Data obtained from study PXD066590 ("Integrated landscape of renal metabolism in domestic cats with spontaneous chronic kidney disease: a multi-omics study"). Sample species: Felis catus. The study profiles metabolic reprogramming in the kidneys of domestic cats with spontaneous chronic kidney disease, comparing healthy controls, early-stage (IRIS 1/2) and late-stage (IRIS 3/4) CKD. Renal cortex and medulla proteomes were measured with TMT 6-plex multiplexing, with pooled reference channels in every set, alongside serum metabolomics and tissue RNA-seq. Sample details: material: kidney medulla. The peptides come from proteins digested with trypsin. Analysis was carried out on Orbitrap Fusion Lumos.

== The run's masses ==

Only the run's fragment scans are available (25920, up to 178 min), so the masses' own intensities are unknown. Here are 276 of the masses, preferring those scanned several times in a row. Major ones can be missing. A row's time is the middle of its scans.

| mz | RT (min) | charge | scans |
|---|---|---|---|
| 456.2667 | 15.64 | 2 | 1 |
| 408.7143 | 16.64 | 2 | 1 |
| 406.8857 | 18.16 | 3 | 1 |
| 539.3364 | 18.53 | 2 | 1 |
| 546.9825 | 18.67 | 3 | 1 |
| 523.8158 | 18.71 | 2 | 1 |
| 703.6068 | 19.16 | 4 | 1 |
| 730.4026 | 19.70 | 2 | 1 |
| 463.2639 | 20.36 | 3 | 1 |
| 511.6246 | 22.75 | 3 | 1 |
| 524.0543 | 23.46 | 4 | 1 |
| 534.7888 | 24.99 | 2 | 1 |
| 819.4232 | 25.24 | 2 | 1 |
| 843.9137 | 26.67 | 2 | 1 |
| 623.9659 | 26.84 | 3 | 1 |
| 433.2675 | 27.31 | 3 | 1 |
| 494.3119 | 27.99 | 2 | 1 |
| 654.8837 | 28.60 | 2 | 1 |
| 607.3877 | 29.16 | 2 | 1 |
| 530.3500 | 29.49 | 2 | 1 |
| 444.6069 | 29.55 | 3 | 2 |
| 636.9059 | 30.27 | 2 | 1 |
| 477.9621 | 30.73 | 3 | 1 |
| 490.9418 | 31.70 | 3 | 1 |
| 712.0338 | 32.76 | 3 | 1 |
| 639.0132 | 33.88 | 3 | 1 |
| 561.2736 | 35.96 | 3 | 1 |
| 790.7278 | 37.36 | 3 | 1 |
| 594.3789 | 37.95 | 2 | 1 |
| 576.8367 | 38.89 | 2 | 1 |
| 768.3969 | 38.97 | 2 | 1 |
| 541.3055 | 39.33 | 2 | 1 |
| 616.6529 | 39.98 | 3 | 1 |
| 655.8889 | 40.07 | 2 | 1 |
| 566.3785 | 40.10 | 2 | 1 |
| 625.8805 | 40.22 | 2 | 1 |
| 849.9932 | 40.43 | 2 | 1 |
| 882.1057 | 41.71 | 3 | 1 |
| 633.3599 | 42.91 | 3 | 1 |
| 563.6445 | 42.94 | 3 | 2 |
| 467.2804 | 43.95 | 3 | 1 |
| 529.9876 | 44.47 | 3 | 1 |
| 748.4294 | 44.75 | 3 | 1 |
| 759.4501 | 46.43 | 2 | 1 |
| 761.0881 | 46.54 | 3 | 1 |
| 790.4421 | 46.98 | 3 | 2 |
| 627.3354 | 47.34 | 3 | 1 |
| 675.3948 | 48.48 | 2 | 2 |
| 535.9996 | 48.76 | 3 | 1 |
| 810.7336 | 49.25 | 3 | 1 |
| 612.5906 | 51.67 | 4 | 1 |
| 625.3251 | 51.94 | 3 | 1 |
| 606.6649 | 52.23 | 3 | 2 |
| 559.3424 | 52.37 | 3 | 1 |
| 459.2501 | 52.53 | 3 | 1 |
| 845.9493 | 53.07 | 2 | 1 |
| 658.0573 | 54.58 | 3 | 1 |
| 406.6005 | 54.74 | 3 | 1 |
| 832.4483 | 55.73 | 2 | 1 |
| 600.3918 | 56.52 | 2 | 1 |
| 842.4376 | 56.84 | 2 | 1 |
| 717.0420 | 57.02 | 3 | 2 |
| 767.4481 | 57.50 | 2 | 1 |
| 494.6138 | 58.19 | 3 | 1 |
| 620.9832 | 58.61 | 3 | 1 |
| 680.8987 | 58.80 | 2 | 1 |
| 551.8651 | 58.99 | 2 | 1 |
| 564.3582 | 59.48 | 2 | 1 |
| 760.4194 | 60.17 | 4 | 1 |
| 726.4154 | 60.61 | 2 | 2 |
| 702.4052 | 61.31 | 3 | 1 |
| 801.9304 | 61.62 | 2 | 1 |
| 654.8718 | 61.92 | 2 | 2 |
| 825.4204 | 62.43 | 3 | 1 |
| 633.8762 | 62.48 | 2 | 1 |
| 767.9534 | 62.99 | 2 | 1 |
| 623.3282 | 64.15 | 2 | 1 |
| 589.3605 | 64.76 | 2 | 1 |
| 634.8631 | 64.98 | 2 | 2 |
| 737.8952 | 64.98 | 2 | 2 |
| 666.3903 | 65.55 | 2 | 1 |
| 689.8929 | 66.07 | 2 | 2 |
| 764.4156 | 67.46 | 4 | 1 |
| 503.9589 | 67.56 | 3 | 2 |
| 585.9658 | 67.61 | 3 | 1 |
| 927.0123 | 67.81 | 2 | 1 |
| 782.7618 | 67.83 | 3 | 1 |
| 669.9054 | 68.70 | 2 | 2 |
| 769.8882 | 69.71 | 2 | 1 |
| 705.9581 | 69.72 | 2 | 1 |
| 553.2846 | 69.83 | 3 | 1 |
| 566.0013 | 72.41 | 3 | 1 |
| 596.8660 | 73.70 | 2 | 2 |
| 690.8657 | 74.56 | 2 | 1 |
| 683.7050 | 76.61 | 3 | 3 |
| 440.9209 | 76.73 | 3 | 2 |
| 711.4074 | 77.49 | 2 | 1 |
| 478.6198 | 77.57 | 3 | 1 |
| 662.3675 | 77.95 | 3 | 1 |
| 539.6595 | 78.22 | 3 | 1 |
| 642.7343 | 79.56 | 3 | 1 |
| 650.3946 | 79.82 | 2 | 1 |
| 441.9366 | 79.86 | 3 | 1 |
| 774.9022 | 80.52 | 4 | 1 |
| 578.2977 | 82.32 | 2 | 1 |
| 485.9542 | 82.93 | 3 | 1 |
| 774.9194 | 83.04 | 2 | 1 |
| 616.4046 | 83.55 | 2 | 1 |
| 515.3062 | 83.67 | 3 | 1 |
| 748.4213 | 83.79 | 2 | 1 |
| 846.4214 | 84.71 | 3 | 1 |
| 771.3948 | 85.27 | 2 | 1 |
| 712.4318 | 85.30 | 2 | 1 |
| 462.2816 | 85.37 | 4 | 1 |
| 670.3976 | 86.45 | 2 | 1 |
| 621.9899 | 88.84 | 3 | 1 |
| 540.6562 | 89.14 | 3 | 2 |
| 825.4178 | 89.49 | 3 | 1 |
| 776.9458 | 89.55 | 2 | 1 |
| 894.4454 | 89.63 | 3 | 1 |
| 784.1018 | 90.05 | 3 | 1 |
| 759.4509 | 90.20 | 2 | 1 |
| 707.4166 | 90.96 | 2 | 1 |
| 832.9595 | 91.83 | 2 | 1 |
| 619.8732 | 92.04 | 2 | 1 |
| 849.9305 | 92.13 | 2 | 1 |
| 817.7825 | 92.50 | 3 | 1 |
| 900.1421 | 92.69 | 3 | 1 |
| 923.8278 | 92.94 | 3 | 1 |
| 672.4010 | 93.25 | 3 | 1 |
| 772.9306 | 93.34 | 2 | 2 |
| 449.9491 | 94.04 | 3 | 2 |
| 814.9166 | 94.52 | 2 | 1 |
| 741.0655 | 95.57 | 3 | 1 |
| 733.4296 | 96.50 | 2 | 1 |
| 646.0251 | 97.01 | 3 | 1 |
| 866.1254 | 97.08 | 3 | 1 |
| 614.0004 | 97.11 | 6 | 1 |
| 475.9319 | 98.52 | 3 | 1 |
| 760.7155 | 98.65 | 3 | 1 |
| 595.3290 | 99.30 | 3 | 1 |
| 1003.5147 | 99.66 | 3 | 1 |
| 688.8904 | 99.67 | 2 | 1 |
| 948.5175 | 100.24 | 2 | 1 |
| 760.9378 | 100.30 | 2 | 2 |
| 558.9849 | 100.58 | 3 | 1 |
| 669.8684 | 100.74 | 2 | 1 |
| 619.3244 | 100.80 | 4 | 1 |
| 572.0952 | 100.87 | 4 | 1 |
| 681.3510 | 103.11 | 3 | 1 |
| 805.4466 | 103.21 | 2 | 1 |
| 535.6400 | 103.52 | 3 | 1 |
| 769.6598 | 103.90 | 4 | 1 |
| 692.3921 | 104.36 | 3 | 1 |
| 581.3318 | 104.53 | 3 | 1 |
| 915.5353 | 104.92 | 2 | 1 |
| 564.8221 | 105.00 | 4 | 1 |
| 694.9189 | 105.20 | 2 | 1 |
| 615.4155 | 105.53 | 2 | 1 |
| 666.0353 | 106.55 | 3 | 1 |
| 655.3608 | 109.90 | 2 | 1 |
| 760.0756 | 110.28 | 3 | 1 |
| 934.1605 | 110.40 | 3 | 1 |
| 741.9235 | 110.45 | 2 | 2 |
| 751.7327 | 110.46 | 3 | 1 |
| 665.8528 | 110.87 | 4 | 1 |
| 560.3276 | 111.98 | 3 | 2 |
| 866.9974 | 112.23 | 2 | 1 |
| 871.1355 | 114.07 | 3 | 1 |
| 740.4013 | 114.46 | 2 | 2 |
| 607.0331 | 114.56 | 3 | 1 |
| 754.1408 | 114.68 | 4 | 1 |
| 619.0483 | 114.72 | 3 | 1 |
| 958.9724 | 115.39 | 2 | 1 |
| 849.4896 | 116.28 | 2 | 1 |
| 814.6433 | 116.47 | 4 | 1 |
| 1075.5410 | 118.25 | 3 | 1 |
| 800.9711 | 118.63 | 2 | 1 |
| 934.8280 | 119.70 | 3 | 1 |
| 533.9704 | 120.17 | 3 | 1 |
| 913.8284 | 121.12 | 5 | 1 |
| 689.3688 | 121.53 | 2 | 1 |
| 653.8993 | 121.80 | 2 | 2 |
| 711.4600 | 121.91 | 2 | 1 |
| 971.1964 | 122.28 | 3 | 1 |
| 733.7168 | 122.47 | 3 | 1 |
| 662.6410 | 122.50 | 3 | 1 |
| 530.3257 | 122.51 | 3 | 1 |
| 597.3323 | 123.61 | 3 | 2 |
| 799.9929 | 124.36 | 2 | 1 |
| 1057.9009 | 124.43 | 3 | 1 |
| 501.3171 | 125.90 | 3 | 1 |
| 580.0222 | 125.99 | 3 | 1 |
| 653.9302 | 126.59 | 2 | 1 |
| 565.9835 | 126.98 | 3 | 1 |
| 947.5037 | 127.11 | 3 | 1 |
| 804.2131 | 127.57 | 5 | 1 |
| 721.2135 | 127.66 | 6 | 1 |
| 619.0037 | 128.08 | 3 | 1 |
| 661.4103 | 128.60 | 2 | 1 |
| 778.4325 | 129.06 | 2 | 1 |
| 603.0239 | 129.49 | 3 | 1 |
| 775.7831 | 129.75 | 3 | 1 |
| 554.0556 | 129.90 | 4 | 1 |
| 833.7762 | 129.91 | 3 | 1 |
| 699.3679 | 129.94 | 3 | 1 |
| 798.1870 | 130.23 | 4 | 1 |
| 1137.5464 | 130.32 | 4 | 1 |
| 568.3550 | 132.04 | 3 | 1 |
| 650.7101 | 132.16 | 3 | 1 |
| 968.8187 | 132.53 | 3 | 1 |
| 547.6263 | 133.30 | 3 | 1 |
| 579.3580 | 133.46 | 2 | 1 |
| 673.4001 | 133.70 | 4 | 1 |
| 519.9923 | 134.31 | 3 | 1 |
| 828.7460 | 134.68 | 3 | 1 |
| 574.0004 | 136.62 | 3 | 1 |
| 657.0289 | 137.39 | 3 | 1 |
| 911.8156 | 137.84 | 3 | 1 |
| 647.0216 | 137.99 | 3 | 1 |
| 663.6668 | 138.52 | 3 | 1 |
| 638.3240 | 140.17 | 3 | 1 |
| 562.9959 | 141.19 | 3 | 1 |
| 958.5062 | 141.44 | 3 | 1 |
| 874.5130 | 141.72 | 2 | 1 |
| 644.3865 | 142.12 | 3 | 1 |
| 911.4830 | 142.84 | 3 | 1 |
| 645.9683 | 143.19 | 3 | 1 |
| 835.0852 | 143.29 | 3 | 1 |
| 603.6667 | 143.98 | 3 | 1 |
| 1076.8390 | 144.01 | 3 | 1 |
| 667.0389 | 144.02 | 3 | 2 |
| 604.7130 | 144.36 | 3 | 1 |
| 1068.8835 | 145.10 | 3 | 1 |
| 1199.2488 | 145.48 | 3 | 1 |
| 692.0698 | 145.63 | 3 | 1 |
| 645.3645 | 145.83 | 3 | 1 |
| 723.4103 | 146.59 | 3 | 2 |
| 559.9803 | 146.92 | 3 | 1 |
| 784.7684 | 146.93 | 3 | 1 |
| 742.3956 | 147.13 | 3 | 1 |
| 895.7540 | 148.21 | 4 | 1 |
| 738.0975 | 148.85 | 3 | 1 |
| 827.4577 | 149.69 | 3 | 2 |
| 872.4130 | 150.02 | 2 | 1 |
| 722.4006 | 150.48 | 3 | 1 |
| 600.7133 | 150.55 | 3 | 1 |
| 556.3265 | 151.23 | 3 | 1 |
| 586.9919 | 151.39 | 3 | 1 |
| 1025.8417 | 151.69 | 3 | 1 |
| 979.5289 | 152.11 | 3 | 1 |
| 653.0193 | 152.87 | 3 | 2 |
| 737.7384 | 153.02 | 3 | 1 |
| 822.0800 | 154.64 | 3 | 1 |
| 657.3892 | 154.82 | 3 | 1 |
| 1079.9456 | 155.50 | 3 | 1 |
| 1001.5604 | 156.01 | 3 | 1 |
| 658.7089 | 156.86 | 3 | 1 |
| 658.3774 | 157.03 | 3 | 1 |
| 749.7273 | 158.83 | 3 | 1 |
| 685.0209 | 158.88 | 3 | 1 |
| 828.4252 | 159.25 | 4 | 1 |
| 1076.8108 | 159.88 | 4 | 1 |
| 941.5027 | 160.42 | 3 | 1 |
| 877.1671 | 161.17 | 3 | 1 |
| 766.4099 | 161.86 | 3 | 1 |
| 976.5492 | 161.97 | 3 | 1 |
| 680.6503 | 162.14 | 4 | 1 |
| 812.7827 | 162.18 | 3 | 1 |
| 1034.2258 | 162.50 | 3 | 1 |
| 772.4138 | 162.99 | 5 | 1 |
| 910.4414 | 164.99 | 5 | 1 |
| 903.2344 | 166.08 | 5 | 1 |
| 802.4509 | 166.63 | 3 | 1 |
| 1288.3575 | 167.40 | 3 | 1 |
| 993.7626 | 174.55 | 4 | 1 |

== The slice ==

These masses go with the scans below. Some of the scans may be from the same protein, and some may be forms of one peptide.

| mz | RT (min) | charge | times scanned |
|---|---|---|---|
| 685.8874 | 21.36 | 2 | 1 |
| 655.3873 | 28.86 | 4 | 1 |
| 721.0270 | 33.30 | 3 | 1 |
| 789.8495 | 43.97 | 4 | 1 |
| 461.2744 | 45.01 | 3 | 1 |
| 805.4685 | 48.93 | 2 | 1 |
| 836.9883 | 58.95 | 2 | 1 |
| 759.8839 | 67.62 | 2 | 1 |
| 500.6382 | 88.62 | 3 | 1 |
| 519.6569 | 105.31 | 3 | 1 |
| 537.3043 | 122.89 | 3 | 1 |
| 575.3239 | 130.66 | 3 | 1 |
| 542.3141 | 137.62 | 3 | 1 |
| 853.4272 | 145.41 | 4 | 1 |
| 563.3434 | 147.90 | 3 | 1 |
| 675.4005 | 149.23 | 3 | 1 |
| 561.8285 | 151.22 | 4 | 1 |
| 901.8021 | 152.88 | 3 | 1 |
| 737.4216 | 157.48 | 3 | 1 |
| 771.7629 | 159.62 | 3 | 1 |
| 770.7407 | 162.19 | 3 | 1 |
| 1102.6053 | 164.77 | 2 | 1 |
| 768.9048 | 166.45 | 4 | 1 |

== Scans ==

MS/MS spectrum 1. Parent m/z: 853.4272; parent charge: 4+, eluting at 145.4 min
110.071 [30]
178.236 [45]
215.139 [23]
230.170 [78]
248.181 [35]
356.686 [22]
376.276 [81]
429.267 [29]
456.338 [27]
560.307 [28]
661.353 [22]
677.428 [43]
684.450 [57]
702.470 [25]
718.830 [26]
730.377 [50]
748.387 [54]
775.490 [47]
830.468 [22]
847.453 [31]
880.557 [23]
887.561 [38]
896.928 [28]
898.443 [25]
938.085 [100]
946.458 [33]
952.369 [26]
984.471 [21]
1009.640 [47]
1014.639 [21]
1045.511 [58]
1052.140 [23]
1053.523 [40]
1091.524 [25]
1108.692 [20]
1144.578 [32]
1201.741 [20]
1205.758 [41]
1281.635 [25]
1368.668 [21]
Candidates, best first:
- (+229.16)-AGAMTSVEDTLTIVTADHSHVFTFGGYTPR (good)
From: Alkaline phosphatase, tissue-nonspecific isozyme (ALPL, Q29486)
Peak annotations:
898.44 → y8
1045.51 → y9
1144.58 → y10
1281.64 → y11
1368.67 → y12
896.93 → y16^2+
946.46 → y17^2+
1053.52 → y19^2+
429.27 → b3
560.31 → b4
661.35 → b5
748.39 → b6
847.45 → b7
1091.52 → b9
730.38 → b6-18
110.07 → imm(H)
230.17 → intact tag

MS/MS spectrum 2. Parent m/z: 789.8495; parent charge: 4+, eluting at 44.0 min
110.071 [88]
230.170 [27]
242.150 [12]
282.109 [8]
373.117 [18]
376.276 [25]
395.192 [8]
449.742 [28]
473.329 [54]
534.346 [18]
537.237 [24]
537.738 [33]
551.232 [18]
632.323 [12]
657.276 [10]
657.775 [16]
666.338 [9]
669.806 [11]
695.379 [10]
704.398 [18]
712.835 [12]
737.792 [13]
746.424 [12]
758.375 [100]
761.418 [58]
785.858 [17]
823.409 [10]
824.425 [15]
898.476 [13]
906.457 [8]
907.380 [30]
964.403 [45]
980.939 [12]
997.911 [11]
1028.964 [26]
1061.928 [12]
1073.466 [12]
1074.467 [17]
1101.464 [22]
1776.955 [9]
Candidates, best first:
- (+229.16)-SWEC(+57.02)DGHPDC(+57.02)IFGSDEHHGC(+57.02)APK(+229.16) (firm)
From: EGF-like domain-containing protein (LRP2, A0ABI8A380)
Peak annotations:
376.28 → y1
473.33 → y2
704.40 → y4
761.42 → y5
898.48 → y6
449.74 → y6^2+
632.32 → b3
907.38 → b5
964.40 → b6
1101.46 → b7
551.23 → b7^2+
657.28 → b9^2+
1073.47 → a7
373.12 → int. PDC(+57.02)
110.07 → imm(H)
230.17 → intact tag
657.78 → b9^2+ 13C

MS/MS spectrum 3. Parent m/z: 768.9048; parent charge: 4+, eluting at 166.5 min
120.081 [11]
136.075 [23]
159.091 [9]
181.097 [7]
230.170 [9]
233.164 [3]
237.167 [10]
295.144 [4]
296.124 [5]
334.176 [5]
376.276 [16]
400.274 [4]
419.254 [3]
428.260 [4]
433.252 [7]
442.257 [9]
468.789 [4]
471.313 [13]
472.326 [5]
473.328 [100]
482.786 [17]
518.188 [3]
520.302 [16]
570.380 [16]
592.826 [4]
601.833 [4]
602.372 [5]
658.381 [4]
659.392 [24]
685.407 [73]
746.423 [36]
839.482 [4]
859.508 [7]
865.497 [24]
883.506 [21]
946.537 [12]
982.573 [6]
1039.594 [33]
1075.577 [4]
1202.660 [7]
Candidates, best first:
- (+229.16)-GIAVDPTVGYLFFSDWESLSGEPK(+229.16) (firm)
From: EGF-like domain-containing protein (LRP2, A0ABI8A380)
Peak annotations:
376.28 → y1
473.33 → y2
237.17 → y2^2+
602.37 → y3
659.39 → y4
746.42 → y5
859.51 → y6
946.54 → y7
1075.58 → y8
400.27 → b2
471.31 → b3
570.38 → b4
685.41 → b5
883.51 → b7
982.57 → b8
1039.59 → b9
1202.66 → b10
865.50 → b7-18
295.14 → int. FF
334.18 → int. GYL
518.19 → int. SDWE
120.08 → imm(F)
136.08 → imm(Y)
159.09 → imm(W)
230.17 → intact tag

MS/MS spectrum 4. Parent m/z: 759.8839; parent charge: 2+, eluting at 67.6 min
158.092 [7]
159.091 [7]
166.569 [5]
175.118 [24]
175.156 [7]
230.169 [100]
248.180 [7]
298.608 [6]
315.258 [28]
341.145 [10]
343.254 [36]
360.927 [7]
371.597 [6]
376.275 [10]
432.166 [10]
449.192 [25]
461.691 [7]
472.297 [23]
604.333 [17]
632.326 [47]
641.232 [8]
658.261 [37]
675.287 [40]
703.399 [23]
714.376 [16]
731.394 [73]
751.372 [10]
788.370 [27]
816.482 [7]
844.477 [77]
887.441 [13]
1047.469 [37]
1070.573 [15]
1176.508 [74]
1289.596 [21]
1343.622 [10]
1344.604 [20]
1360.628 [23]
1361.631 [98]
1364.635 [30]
Candidates, best first:
- (+229.16)-IEC(+57.02)VLPENC(+57.02)R (firm)
From: Regucalcin (RGN, A0ABI7W8U4)
Peak annotations:
175.12 → y1
449.19 → y3
675.29 → y5
788.37 → y6
887.44 → y7
1047.47 → y8
1176.51 → y9
343.25 → b1
472.30 → b2
632.33 → b3
731.39 → b4
844.48 → b5
1070.57 → b7
158.09 → y1-17
432.17 → y3-17
658.26 → y5-17
315.26 → a1
604.33 → a3
703.40 → a4
816.48 → a5
751.37 → precursor-17^2+
341.15 → int. PEN
230.17 → intact tag

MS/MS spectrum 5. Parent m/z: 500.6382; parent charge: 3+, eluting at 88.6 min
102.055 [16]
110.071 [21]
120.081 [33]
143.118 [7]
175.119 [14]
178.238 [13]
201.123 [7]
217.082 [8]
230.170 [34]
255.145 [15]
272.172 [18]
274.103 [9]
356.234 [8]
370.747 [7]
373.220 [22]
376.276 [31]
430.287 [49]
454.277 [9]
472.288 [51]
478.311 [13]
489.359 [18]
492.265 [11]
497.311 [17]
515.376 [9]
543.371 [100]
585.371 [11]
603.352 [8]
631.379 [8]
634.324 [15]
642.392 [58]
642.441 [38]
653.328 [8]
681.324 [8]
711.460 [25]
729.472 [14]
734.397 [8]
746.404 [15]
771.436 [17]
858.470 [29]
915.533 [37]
Candidates, best first:
- (+229.16)-TVLVSEGIVTPR (firm)
From: EGF-like domain-containing protein (LRP2, A0ABI8A380)
Peak annotations:
175.12 → y1
272.17 → y2
373.22 → y3
472.29 → y4
585.37 → y5
642.39 → y6
771.44 → y7
858.47 → y8
430.29 → b2
543.37 → b3
642.44 → b4
729.47 → b5
915.53 → b7
255.15 → y2-17
454.28 → y4-18
711.46 → b5-18
515.38 → a3
201.12 → int. VT
217.08 → int. SE
274.10 → int. SEG
102.06 → imm(E)
230.17 → intact tag

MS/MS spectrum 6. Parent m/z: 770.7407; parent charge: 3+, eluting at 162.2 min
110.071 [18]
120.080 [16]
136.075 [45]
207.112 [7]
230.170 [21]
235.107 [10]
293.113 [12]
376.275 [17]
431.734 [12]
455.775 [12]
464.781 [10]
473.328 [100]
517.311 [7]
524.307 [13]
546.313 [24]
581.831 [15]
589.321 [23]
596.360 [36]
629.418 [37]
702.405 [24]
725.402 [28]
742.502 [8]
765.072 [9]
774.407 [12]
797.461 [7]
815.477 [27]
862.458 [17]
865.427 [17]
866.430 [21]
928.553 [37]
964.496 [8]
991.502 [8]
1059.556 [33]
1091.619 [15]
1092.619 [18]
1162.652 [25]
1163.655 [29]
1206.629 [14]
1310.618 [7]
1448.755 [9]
Candidates, best first:
- (+229.16)-MLDLLEDFLEHEGYK(+229.16) (firm)
From: DNA helicase (CHD4, A0ABI7Y6I7)
Peak annotations:
376.28 → y1
596.36 → y3
725.40 → y4
862.46 → y5
431.73 → y5^2+
991.50 → y6
589.32 → b3
702.41 → b4
1059.56 → b7
1206.63 → b8
1448.76 → b10
765.07 → precursor-17^3+
110.07 → imm(H)
120.08 → imm(F)
136.08 → imm(Y)
230.17 → intact tag

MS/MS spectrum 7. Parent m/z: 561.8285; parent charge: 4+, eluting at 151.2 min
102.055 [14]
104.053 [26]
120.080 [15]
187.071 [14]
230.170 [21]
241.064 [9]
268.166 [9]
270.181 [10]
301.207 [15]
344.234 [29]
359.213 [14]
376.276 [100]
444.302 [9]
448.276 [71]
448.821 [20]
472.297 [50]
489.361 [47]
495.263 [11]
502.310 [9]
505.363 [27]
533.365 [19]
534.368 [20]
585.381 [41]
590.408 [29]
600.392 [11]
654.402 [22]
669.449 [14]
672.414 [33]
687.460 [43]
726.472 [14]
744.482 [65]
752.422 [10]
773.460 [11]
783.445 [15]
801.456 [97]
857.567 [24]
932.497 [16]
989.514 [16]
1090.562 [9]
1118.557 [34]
Candidates, best first:
- (+229.16)-EIISEMGELGVLGPTIK(+229.16) (firm)
From: Glutaryl-CoA dehydrogenase, mitochondrial (GCDH, A0ABI8ART4)
Peak annotations:
376.28 → y1
489.36 → y2
590.41 → y3
687.46 → y4
344.23 → y4^2+
744.48 → y5
857.57 → y6
359.21 → b1
472.30 → b2
585.38 → b3
672.41 → b4
801.46 → b5
932.50 → b6
989.51 → b7
1118.56 → b8
669.45 → y4-18
726.47 → y5-18
654.40 → b4-18
783.45 → b5-18
444.30 → a2
773.46 → a5
1090.56 → a8
187.07 → int. GE
268.17 → int. LGP
270.18 → int. LGV
102.06 → imm(E)
104.05 → imm(M)
230.17 → intact tag

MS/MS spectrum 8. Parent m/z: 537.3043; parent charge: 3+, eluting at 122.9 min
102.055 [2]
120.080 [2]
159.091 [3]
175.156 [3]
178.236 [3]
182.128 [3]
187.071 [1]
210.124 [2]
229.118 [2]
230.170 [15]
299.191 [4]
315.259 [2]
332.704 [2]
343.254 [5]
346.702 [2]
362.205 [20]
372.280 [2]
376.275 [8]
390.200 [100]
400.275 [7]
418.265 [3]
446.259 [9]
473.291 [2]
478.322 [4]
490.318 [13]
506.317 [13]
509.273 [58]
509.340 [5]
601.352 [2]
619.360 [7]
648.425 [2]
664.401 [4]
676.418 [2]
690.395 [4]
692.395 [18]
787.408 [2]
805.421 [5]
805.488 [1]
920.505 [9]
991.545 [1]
Candidates, best first:
- (+229.16)-LYWIDAENK(+229.16) (firm)
From: EGF-like domain-containing protein (LRP2, A0ABI8A380)
Peak annotations:
376.28 → y1
490.32 → y2
619.36 → y3
690.40 → y4
805.42 → y5
343.25 → b1
506.32 → b2
692.40 → b3
920.51 → b5
991.55 → b6
473.29 → y2-17
601.35 → y3-18
787.41 → y5-18
315.26 → a1
478.32 → a2
664.40 → a3
102.06 → imm(E)
159.09 → imm(W)
230.17 → intact tag

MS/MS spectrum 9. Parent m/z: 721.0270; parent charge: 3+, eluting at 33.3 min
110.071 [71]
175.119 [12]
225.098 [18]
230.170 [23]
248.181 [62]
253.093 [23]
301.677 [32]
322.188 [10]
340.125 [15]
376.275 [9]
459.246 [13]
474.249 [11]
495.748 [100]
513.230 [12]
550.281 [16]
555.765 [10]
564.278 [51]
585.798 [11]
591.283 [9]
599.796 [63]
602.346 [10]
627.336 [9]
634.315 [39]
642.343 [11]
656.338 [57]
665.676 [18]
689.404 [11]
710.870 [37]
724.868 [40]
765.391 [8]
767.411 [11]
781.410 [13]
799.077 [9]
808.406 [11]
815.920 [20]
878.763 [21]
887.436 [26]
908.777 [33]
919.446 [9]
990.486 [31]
Candidates, best first:
- (+229.16)-RTDLC(+57.02)DHALHISHDEL (firm)
From: Saposin B-type domain-containing protein (S100A3, A0ABI7ZYV1)
Peak annotations:
513.23 → y4
602.35 → b3
301.68 → b3^2+
990.49 → b6
495.75 → b6^2+
564.28 → b7^2+
599.80 → b8^2+
656.34 → b9^2+
724.87 → b10^2+
781.41 → b11^2+
555.77 → b7-17^2+
591.28 → b8-17^2+
815.92 → b12-18^2+
225.10 → int. SH
253.09 → int. DH
322.19 → int. HAL
340.13 → int. SHD
459.25 → int. HALH
110.07 → imm(H)
230.17 → intact tag

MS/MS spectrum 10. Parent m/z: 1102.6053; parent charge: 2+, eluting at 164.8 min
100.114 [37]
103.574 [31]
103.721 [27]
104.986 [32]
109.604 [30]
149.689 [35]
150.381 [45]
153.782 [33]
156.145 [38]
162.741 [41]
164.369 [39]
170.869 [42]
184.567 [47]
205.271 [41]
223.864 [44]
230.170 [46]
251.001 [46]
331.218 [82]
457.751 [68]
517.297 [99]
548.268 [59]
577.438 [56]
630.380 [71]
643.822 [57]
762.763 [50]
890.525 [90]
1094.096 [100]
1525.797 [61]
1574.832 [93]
Candidates, best first:
- (+229.16)-TWITNSPVADLFVVWAR (good)
From: Glutaryl-CoA dehydrogenase, mitochondrial (GCDH, A0ABI8ART4)
Peak annotations:
890.53 → y7
331.22 → b1
517.30 → b2
630.38 → b3
1574.83 → b12
1094.10 → precursor-17^2+
230.17 → intact tag

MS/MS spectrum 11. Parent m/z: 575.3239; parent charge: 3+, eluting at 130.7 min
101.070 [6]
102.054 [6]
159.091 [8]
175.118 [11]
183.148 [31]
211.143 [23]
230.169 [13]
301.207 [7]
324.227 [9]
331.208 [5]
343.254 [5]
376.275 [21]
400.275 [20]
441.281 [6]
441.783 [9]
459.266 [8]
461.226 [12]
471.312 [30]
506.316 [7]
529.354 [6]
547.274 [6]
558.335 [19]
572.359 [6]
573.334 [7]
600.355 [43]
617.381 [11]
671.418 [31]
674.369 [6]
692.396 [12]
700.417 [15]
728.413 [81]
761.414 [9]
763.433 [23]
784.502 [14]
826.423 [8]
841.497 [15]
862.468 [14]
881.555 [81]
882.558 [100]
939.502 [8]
Candidates, best first:
- (+229.16)-LYWAVTSTGVIER (good)
From: EGF-like domain-containing protein (LRP2, A0ABI8A380)
Peak annotations:
175.12 → y1
573.33 → y5
761.41 → y7
862.47 → y8
343.25 → b1
506.32 → b2
692.40 → b3
763.43 → b4
102.05 → imm(E)
159.09 → imm(W)
230.17 → intact tag
Probably co-isolated: (+229.16)-AVAEQIPLLVQGVR/3 at m/z 574.69, with y3 331.21, b2 400.28, y4 459.27, b3 471.31, y5 558.34, b4 600.36, y6 671.42, b5 728.41, y7 784.50, b6 841.50, y8 881.56

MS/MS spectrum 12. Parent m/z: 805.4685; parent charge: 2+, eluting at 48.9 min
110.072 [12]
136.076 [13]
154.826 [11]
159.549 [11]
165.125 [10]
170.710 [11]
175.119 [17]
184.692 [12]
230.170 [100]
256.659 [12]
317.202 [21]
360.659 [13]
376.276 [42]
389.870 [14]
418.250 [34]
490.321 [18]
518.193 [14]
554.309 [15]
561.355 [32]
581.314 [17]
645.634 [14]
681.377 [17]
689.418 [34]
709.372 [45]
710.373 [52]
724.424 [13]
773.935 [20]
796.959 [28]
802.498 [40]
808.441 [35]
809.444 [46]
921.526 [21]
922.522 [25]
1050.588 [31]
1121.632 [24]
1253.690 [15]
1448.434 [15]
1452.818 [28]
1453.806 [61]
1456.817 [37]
Candidates, best first:
- (+229.16)-STYQVLQANK(+229.16) (firm)
From: EGF-like domain-containing protein (LRP2, A0ABI8A380)
Peak annotations:
376.28 → y1
490.32 → y2
561.36 → y3
689.42 → y4
802.50 → y5
317.20 → b1
418.25 → b2
581.31 → b3
709.37 → b4
808.44 → b5
921.53 → b6
681.38 → a4
796.96 → precursor-17^2+
136.08 → imm(Y)
230.17 → intact tag

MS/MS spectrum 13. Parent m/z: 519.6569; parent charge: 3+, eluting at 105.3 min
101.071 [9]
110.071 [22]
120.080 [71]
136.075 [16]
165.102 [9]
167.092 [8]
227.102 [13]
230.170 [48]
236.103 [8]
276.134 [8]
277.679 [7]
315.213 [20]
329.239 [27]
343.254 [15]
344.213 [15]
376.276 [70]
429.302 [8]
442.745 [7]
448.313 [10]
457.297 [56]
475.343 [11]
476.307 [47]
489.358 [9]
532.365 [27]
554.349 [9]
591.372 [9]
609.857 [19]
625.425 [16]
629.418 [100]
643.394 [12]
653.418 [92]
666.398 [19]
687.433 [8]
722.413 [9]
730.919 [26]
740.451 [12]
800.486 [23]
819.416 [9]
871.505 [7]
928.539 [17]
Candidates, best first:
- (+229.16)-NLPVFQPGVK(+229.16) (firm)
From: Exocyst complex component 7 (EXOC7, A0ABI7XY91)
Peak annotations:
376.28 → y1
475.34 → y2
532.37 → y3
629.42 → y4
315.21 → y4^2+
344.21 → b1
457.30 → b2
554.35 → b3
653.42 → b4
800.49 → b5
928.54 → b6
740.45 → y5-17
429.30 → a2
625.43 → a4
276.13 → int. FQ
101.07 → imm(Q)
120.08 → imm(F)
230.17 → intact tag

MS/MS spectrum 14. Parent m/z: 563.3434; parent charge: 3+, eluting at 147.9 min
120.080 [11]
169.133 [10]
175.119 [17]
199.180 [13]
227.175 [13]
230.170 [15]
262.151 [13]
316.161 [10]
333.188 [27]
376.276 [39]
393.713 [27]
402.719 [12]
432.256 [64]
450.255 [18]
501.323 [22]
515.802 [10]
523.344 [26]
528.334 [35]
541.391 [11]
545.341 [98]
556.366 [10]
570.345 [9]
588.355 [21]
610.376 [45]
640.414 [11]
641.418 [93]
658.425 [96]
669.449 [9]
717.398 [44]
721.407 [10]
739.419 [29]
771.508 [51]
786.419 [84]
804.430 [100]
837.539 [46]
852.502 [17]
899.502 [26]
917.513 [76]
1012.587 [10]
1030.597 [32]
Candidates, best first:
- (+229.16)-VTASESLLLLVASR (firm)
From: EGF-like domain-containing protein (LRP2, A0ABI8A380)
Peak annotations:
175.12 → y1
262.15 → y2
333.19 → y3
432.26 → y4
545.34 → y5
658.43 → y6
771.51 → y7
501.32 → b3
588.36 → b4
717.40 → b5
804.43 → b6
917.51 → b7
1030.60 → b8
316.16 → y3-17
640.41 → y6-18
570.35 → b4-18
786.42 → b6-18
899.50 → b7-18
1012.59 → b8-18
199.18 → int. LL-28
227.18 → int. LL
230.17 → intact tag
Probably co-isolated: (+229.16)-QGLLPVLESFK(+229.16)/3 at m/z 563.68, with y1 376.28, y2 523.34, b3 528.33, y3 610.38, b4 641.42, y4 739.42, b6 837.54, y5 852.50

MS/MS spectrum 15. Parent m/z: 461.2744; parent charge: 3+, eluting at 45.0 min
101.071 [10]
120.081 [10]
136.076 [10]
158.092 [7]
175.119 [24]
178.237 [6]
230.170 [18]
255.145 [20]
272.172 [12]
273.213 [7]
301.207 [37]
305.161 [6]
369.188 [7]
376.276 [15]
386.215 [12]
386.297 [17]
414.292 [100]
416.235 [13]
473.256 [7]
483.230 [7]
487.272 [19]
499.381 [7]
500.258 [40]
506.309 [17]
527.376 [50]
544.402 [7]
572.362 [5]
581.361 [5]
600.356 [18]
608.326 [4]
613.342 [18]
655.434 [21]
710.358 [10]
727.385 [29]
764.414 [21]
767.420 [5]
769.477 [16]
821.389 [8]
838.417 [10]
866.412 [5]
Candidates, best first:
- (+229.16)-AIIQNLNNPR (firm)
From: EGF-like domain-containing protein (LRP2, A0ABI8A380)
Peak annotations:
175.12 → y1
272.17 → y2
386.22 → y3
500.26 → y4
613.34 → y5
727.39 → y6
301.21 → b1
414.29 → b2
527.38 → b3
655.43 → b4
769.48 → b5
158.09 → y1-17
255.15 → y2-17
369.19 → y3-17
483.23 → y4-17
710.36 → y6-17
838.42 → y7-17
273.21 → a1
386.30 → a2
499.38 → a3
101.07 → imm(Q)
230.17 → intact tag

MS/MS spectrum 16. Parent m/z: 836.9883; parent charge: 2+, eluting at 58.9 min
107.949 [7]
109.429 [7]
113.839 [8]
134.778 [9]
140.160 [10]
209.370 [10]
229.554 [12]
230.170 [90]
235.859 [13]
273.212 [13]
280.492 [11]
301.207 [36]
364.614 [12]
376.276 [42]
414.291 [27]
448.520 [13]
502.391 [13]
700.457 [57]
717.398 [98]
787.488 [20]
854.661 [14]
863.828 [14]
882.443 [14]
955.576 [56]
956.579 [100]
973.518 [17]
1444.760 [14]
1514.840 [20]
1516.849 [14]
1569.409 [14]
Candidates, best first: unknown

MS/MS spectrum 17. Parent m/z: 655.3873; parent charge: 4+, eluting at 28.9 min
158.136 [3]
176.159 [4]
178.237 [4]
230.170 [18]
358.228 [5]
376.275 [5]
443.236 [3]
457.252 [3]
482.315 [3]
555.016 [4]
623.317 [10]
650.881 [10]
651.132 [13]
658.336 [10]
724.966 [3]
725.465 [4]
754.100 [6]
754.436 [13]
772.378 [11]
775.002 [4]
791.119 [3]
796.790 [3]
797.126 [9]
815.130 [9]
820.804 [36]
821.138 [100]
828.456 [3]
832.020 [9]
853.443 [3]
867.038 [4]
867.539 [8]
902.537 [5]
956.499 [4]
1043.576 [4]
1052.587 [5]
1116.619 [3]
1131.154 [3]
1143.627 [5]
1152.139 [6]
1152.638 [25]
Candidates, best first:
- (+229.16)-QGQDNLANVK(+229.16)ETEK(+229.16)K(+229.16) (firm)
From: Endoplasmic reticulum resident protein 29 (ERP29, A0ABI8AEB0)
Peak annotations:
376.28 → y1
482.32 → y4^2+
725.47 → y6^2+
775.00 → y7^2+
832.02 → y8^2+
555.02 → y8^3+
867.54 → y9^2+
1131.15 → y14^2+
754.44 → y14^3+
358.23 → b1
658.34 → b4
772.38 → b5
956.50 → b7
828.46 → b11^2+
650.88 → precursor-18^4+
651.13 → precursor-17^4+
230.17 → intact tag

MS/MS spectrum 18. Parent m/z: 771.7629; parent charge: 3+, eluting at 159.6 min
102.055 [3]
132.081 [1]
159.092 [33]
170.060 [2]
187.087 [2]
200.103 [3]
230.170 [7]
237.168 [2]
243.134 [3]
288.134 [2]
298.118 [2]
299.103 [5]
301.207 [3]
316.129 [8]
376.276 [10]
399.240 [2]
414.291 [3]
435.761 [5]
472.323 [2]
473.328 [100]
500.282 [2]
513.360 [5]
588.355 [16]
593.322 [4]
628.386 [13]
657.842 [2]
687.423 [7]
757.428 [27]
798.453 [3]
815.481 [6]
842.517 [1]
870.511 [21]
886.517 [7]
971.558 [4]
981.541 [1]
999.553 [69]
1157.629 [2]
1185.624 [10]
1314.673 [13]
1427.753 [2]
Candidates, best first:
- (+229.16)-ALVDELEWEIAQVDPK(+229.16) (firm)
From: Saposin B-type domain-containing protein (S100A3, A0ABI7ZYV1)
Peak annotations:
376.28 → y1
473.33 → y2
237.17 → y2^2+
588.36 → y3
687.42 → y4
815.48 → y5
886.52 → y6
301.21 → b1
414.29 → b2
513.36 → b3
628.39 → b4
757.43 → b5
870.51 → b6
999.55 → b7
1185.62 → b8
1314.67 → b9
1427.75 → b10
798.45 → y5-17
399.24 → y5-18^2+
981.54 → b7-18
842.52 → a6
971.56 → a7
200.10 → int. AQ
243.13 → int. EL
288.13 → int. EW-28
298.12 → int. EW-18
316.13 → int. EW
102.06 → imm(E)
159.09 → imm(W)
230.17 → intact tag

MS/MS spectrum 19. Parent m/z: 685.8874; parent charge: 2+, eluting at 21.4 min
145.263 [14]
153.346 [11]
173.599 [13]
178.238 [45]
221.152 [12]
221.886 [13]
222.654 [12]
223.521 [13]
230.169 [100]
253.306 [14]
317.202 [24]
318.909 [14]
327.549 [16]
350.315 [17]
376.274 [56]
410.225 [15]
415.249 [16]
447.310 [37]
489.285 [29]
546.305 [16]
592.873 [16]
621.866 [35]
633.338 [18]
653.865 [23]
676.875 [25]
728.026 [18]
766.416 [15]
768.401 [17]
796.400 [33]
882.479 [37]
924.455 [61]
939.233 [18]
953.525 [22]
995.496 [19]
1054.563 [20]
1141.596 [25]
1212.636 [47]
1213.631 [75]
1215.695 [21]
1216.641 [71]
Candidates, best first:
- (+229.16)-STAGSYQAK(+229.16) (firm)
From: FAD dependent oxidoreductase domain-containing protein (PIPOX, A0ABI8ALK1)
Peak annotations:
376.27 → y1
447.31 → y2
882.48 → y6
953.53 → y7
1054.56 → y8
317.20 → b1
489.29 → b3
546.31 → b4
633.34 → b5
796.40 → b6
924.46 → b7
995.50 → b8
768.40 → a6
676.88 → precursor-18^2+
230.17 → intact tag

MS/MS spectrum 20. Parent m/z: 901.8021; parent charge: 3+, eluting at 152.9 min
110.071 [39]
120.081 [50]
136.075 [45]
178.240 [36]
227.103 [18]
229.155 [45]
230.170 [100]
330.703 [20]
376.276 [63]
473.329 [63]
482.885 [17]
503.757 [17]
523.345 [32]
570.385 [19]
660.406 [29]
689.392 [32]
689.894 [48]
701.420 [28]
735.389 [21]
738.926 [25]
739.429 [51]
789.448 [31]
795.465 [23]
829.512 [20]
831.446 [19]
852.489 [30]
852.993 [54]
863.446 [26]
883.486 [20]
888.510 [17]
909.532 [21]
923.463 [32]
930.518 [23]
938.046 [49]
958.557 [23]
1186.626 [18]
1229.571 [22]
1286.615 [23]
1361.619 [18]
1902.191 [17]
Candidates, best first:
- (+229.16)-YTVGGSETFDSLTDLVEHFK(+229.16) (good)
From: Tyrosine-protein phosphatase non-receptor type (PTPN6, A0ABI7YN24)
Peak annotations:
376.28 → y1
523.35 → y2
660.41 → y3
330.70 → y3^2+
789.45 → y4
888.51 → y5
923.46 → b7
1286.62 → b10
831.45 → y12-18^2+
689.39 → b5-18
110.07 → imm(H)
120.08 → imm(F)
136.08 → imm(Y)
230.17 → intact tag

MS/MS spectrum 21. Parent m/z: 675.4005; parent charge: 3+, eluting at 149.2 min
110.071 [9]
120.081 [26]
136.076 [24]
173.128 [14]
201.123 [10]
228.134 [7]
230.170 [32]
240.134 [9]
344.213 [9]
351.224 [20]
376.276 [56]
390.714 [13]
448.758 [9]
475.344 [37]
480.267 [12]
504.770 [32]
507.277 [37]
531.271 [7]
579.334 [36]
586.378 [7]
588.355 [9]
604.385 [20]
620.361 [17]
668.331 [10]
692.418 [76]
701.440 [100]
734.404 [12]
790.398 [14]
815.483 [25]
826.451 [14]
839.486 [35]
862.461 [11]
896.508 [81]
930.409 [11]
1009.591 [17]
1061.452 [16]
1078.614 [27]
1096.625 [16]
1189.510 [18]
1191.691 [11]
Candidates, best first:
- (+229.16)-YSVIFGISLNPEVK(+229.16) (firm)
From: EGF-like domain-containing protein (LRP2, A0ABI8A380)
Peak annotations:
376.28 → y1
475.34 → y2
604.39 → y3
701.44 → y4
351.22 → y4^2+
815.48 → y5
480.27 → b2
579.33 → b3
692.42 → b4
839.49 → b5
896.51 → b6
1009.59 → b7
1096.63 → b8
586.38 → y3-18
1078.61 → b8-18
1191.69 → b9-18
173.13 → int. IS-28
201.12 → int. IS
228.13 → int. LN
120.08 → imm(F)
136.08 → imm(Y)
230.17 → intact tag

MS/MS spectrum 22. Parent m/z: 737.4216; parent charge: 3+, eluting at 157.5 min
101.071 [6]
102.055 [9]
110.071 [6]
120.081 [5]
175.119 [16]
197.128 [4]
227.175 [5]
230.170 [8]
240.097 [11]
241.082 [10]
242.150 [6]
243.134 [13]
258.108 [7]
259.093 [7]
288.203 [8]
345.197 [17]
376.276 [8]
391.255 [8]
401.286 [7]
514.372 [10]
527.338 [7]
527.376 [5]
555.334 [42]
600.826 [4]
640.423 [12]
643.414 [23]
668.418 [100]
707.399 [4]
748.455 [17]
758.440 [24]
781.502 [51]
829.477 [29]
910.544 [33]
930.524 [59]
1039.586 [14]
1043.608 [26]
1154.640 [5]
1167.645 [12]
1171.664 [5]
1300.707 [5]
Candidates, best first:
- (+229.16)-DPLLLEEQLTADEILIR (firm)
From: Glutaryl-CoA dehydrogenase, mitochondrial (GCDH, A0ABI8ART4)
Peak annotations:
175.12 → y1
288.20 → y2
401.29 → y3
514.37 → y4
643.41 → y5
758.44 → y6
829.48 → y7
930.52 → y8
1043.61 → y9
1171.66 → y10
1300.71 → y11
345.20 → b1
555.33 → b3
668.42 → b4
781.50 → b5
910.54 → b6
1039.59 → b7
1167.65 → b8
1154.64 → y10-17
527.34 → a3
640.42 → a4
227.18 → int. LL
240.10 → int. EQ-18
241.08 → int. EE-18
242.15 → int. QL
243.13 → int. LE
258.11 → int. EQ
259.09 → int. EE
101.07 → imm(Q)
102.06 → imm(E)
230.17 → intact tag

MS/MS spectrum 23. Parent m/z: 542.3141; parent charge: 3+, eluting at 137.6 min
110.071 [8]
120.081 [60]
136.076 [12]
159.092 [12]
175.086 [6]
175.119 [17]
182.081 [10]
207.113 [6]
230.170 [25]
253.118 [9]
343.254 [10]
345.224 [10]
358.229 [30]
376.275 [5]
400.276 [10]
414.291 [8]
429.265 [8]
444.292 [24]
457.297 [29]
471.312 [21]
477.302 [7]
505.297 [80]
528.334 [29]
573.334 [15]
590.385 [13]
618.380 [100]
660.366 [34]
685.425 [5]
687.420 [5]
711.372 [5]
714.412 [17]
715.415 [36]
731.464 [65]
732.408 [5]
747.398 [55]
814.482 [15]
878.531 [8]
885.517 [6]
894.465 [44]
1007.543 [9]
Candidates, best first:
- (+229.16)-QFLIFSSEVAVR (firm)
From: EGF-like domain-containing protein (LRP2, A0ABI8A380)
Peak annotations:
175.12 → y1
345.22 → y3
444.29 → y4
573.33 → y5
660.37 → y6
747.40 → y7
894.47 → y8
1007.54 → y9
358.23 → b1
505.30 → b2
618.38 → b3
731.46 → b4
878.53 → b5
477.30 → a2
590.39 → a3
120.08 → imm(F)
230.17 → intact tag

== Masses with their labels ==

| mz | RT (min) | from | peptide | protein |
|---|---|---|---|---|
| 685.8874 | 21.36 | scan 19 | (+229.16)-STAGSYQAK(+229.16) | PIPOX |
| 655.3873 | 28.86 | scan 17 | (+229.16)-QGQDNLANVK(+229.16)ETEK(+229.16)K(+229.16) | ERP29 |
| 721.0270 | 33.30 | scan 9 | (+229.16)-RTDLC(+57.02)DHALHISHDEL | S100A3 |
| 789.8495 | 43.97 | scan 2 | (+229.16)-SWEC(+57.02)DGHPDC(+57.02)IFGSDEHHGC(+57.02)APK(+229.16) | LRP2 |
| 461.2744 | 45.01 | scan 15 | (+229.16)-AIIQNLNNPR | LRP2 |
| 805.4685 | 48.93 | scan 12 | (+229.16)-STYQVLQANK(+229.16) | LRP2 |
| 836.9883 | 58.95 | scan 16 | no label | - |
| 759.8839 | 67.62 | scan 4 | (+229.16)-IEC(+57.02)VLPENC(+57.02)R | RGN |
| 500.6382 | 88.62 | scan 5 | (+229.16)-TVLVSEGIVTPR | LRP2 |
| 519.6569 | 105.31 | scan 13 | (+229.16)-NLPVFQPGVK(+229.16) | EXOC7 |
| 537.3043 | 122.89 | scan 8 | (+229.16)-LYWIDAENK(+229.16) | LRP2 |
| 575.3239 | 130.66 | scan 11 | (+229.16)-LYWAVTSTGVIER | LRP2 |
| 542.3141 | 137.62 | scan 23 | (+229.16)-QFLIFSSEVAVR | LRP2 |
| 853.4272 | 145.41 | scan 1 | (+229.16)-AGAMTSVEDTLTIVTADHSHVFTFGGYTPR | ALPL |
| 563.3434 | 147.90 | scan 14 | (+229.16)-VTASESLLLLVASR | LRP2 |
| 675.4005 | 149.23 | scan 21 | (+229.16)-YSVIFGISLNPEVK(+229.16) | LRP2 |
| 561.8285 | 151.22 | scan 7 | (+229.16)-EIISEMGELGVLGPTIK(+229.16) | GCDH |
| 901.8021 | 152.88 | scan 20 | (+229.16)-YTVGGSETFDSLTDLVEHFK(+229.16) | PTPN6 |
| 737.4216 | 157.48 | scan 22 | (+229.16)-DPLLLEEQLTADEILIR | GCDH |
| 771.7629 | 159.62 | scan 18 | (+229.16)-ALVDELEWEIAQVDPK(+229.16) | S100A3 |
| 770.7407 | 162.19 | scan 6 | (+229.16)-MLDLLEDFLEHEGYK(+229.16) | CHD4 |
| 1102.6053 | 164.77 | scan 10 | (+229.16)-TWITNSPVADLFVVWAR | GCDH |
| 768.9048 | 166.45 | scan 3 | (+229.16)-GIAVDPTVGYLFFSDWESLSGEPK(+229.16) | LRP2 |

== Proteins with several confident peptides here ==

- Scans 2, 3, 5, 8, 11, 12, 14, 15, 21 and 23: 10 peptides of EGF-like domain-containing protein (LRP2, A0ABI8A380). These scans cover residues 512-535, 707-718, 818-827, 1245-1267, 1433-1446, 1664-1673, 1756-1769, 1936-1948, 2227-2238 and 3241-3249 of its 4651 residues.
- Scans 7, 10 and 22: 3 peptides of Glutaryl-CoA dehydrogenase, mitochondrial (GCDH, A0ABI8ART4). These scans cover residues 52-68, 95-111 and 211-227 of its 438 residues.
- Scans 9 and 18: 2 peptides of Saposin B-type domain-containing protein (S100A3, A0ABI7ZYV1). These scans cover residues 33-48 and 99-114 of its 114 residues.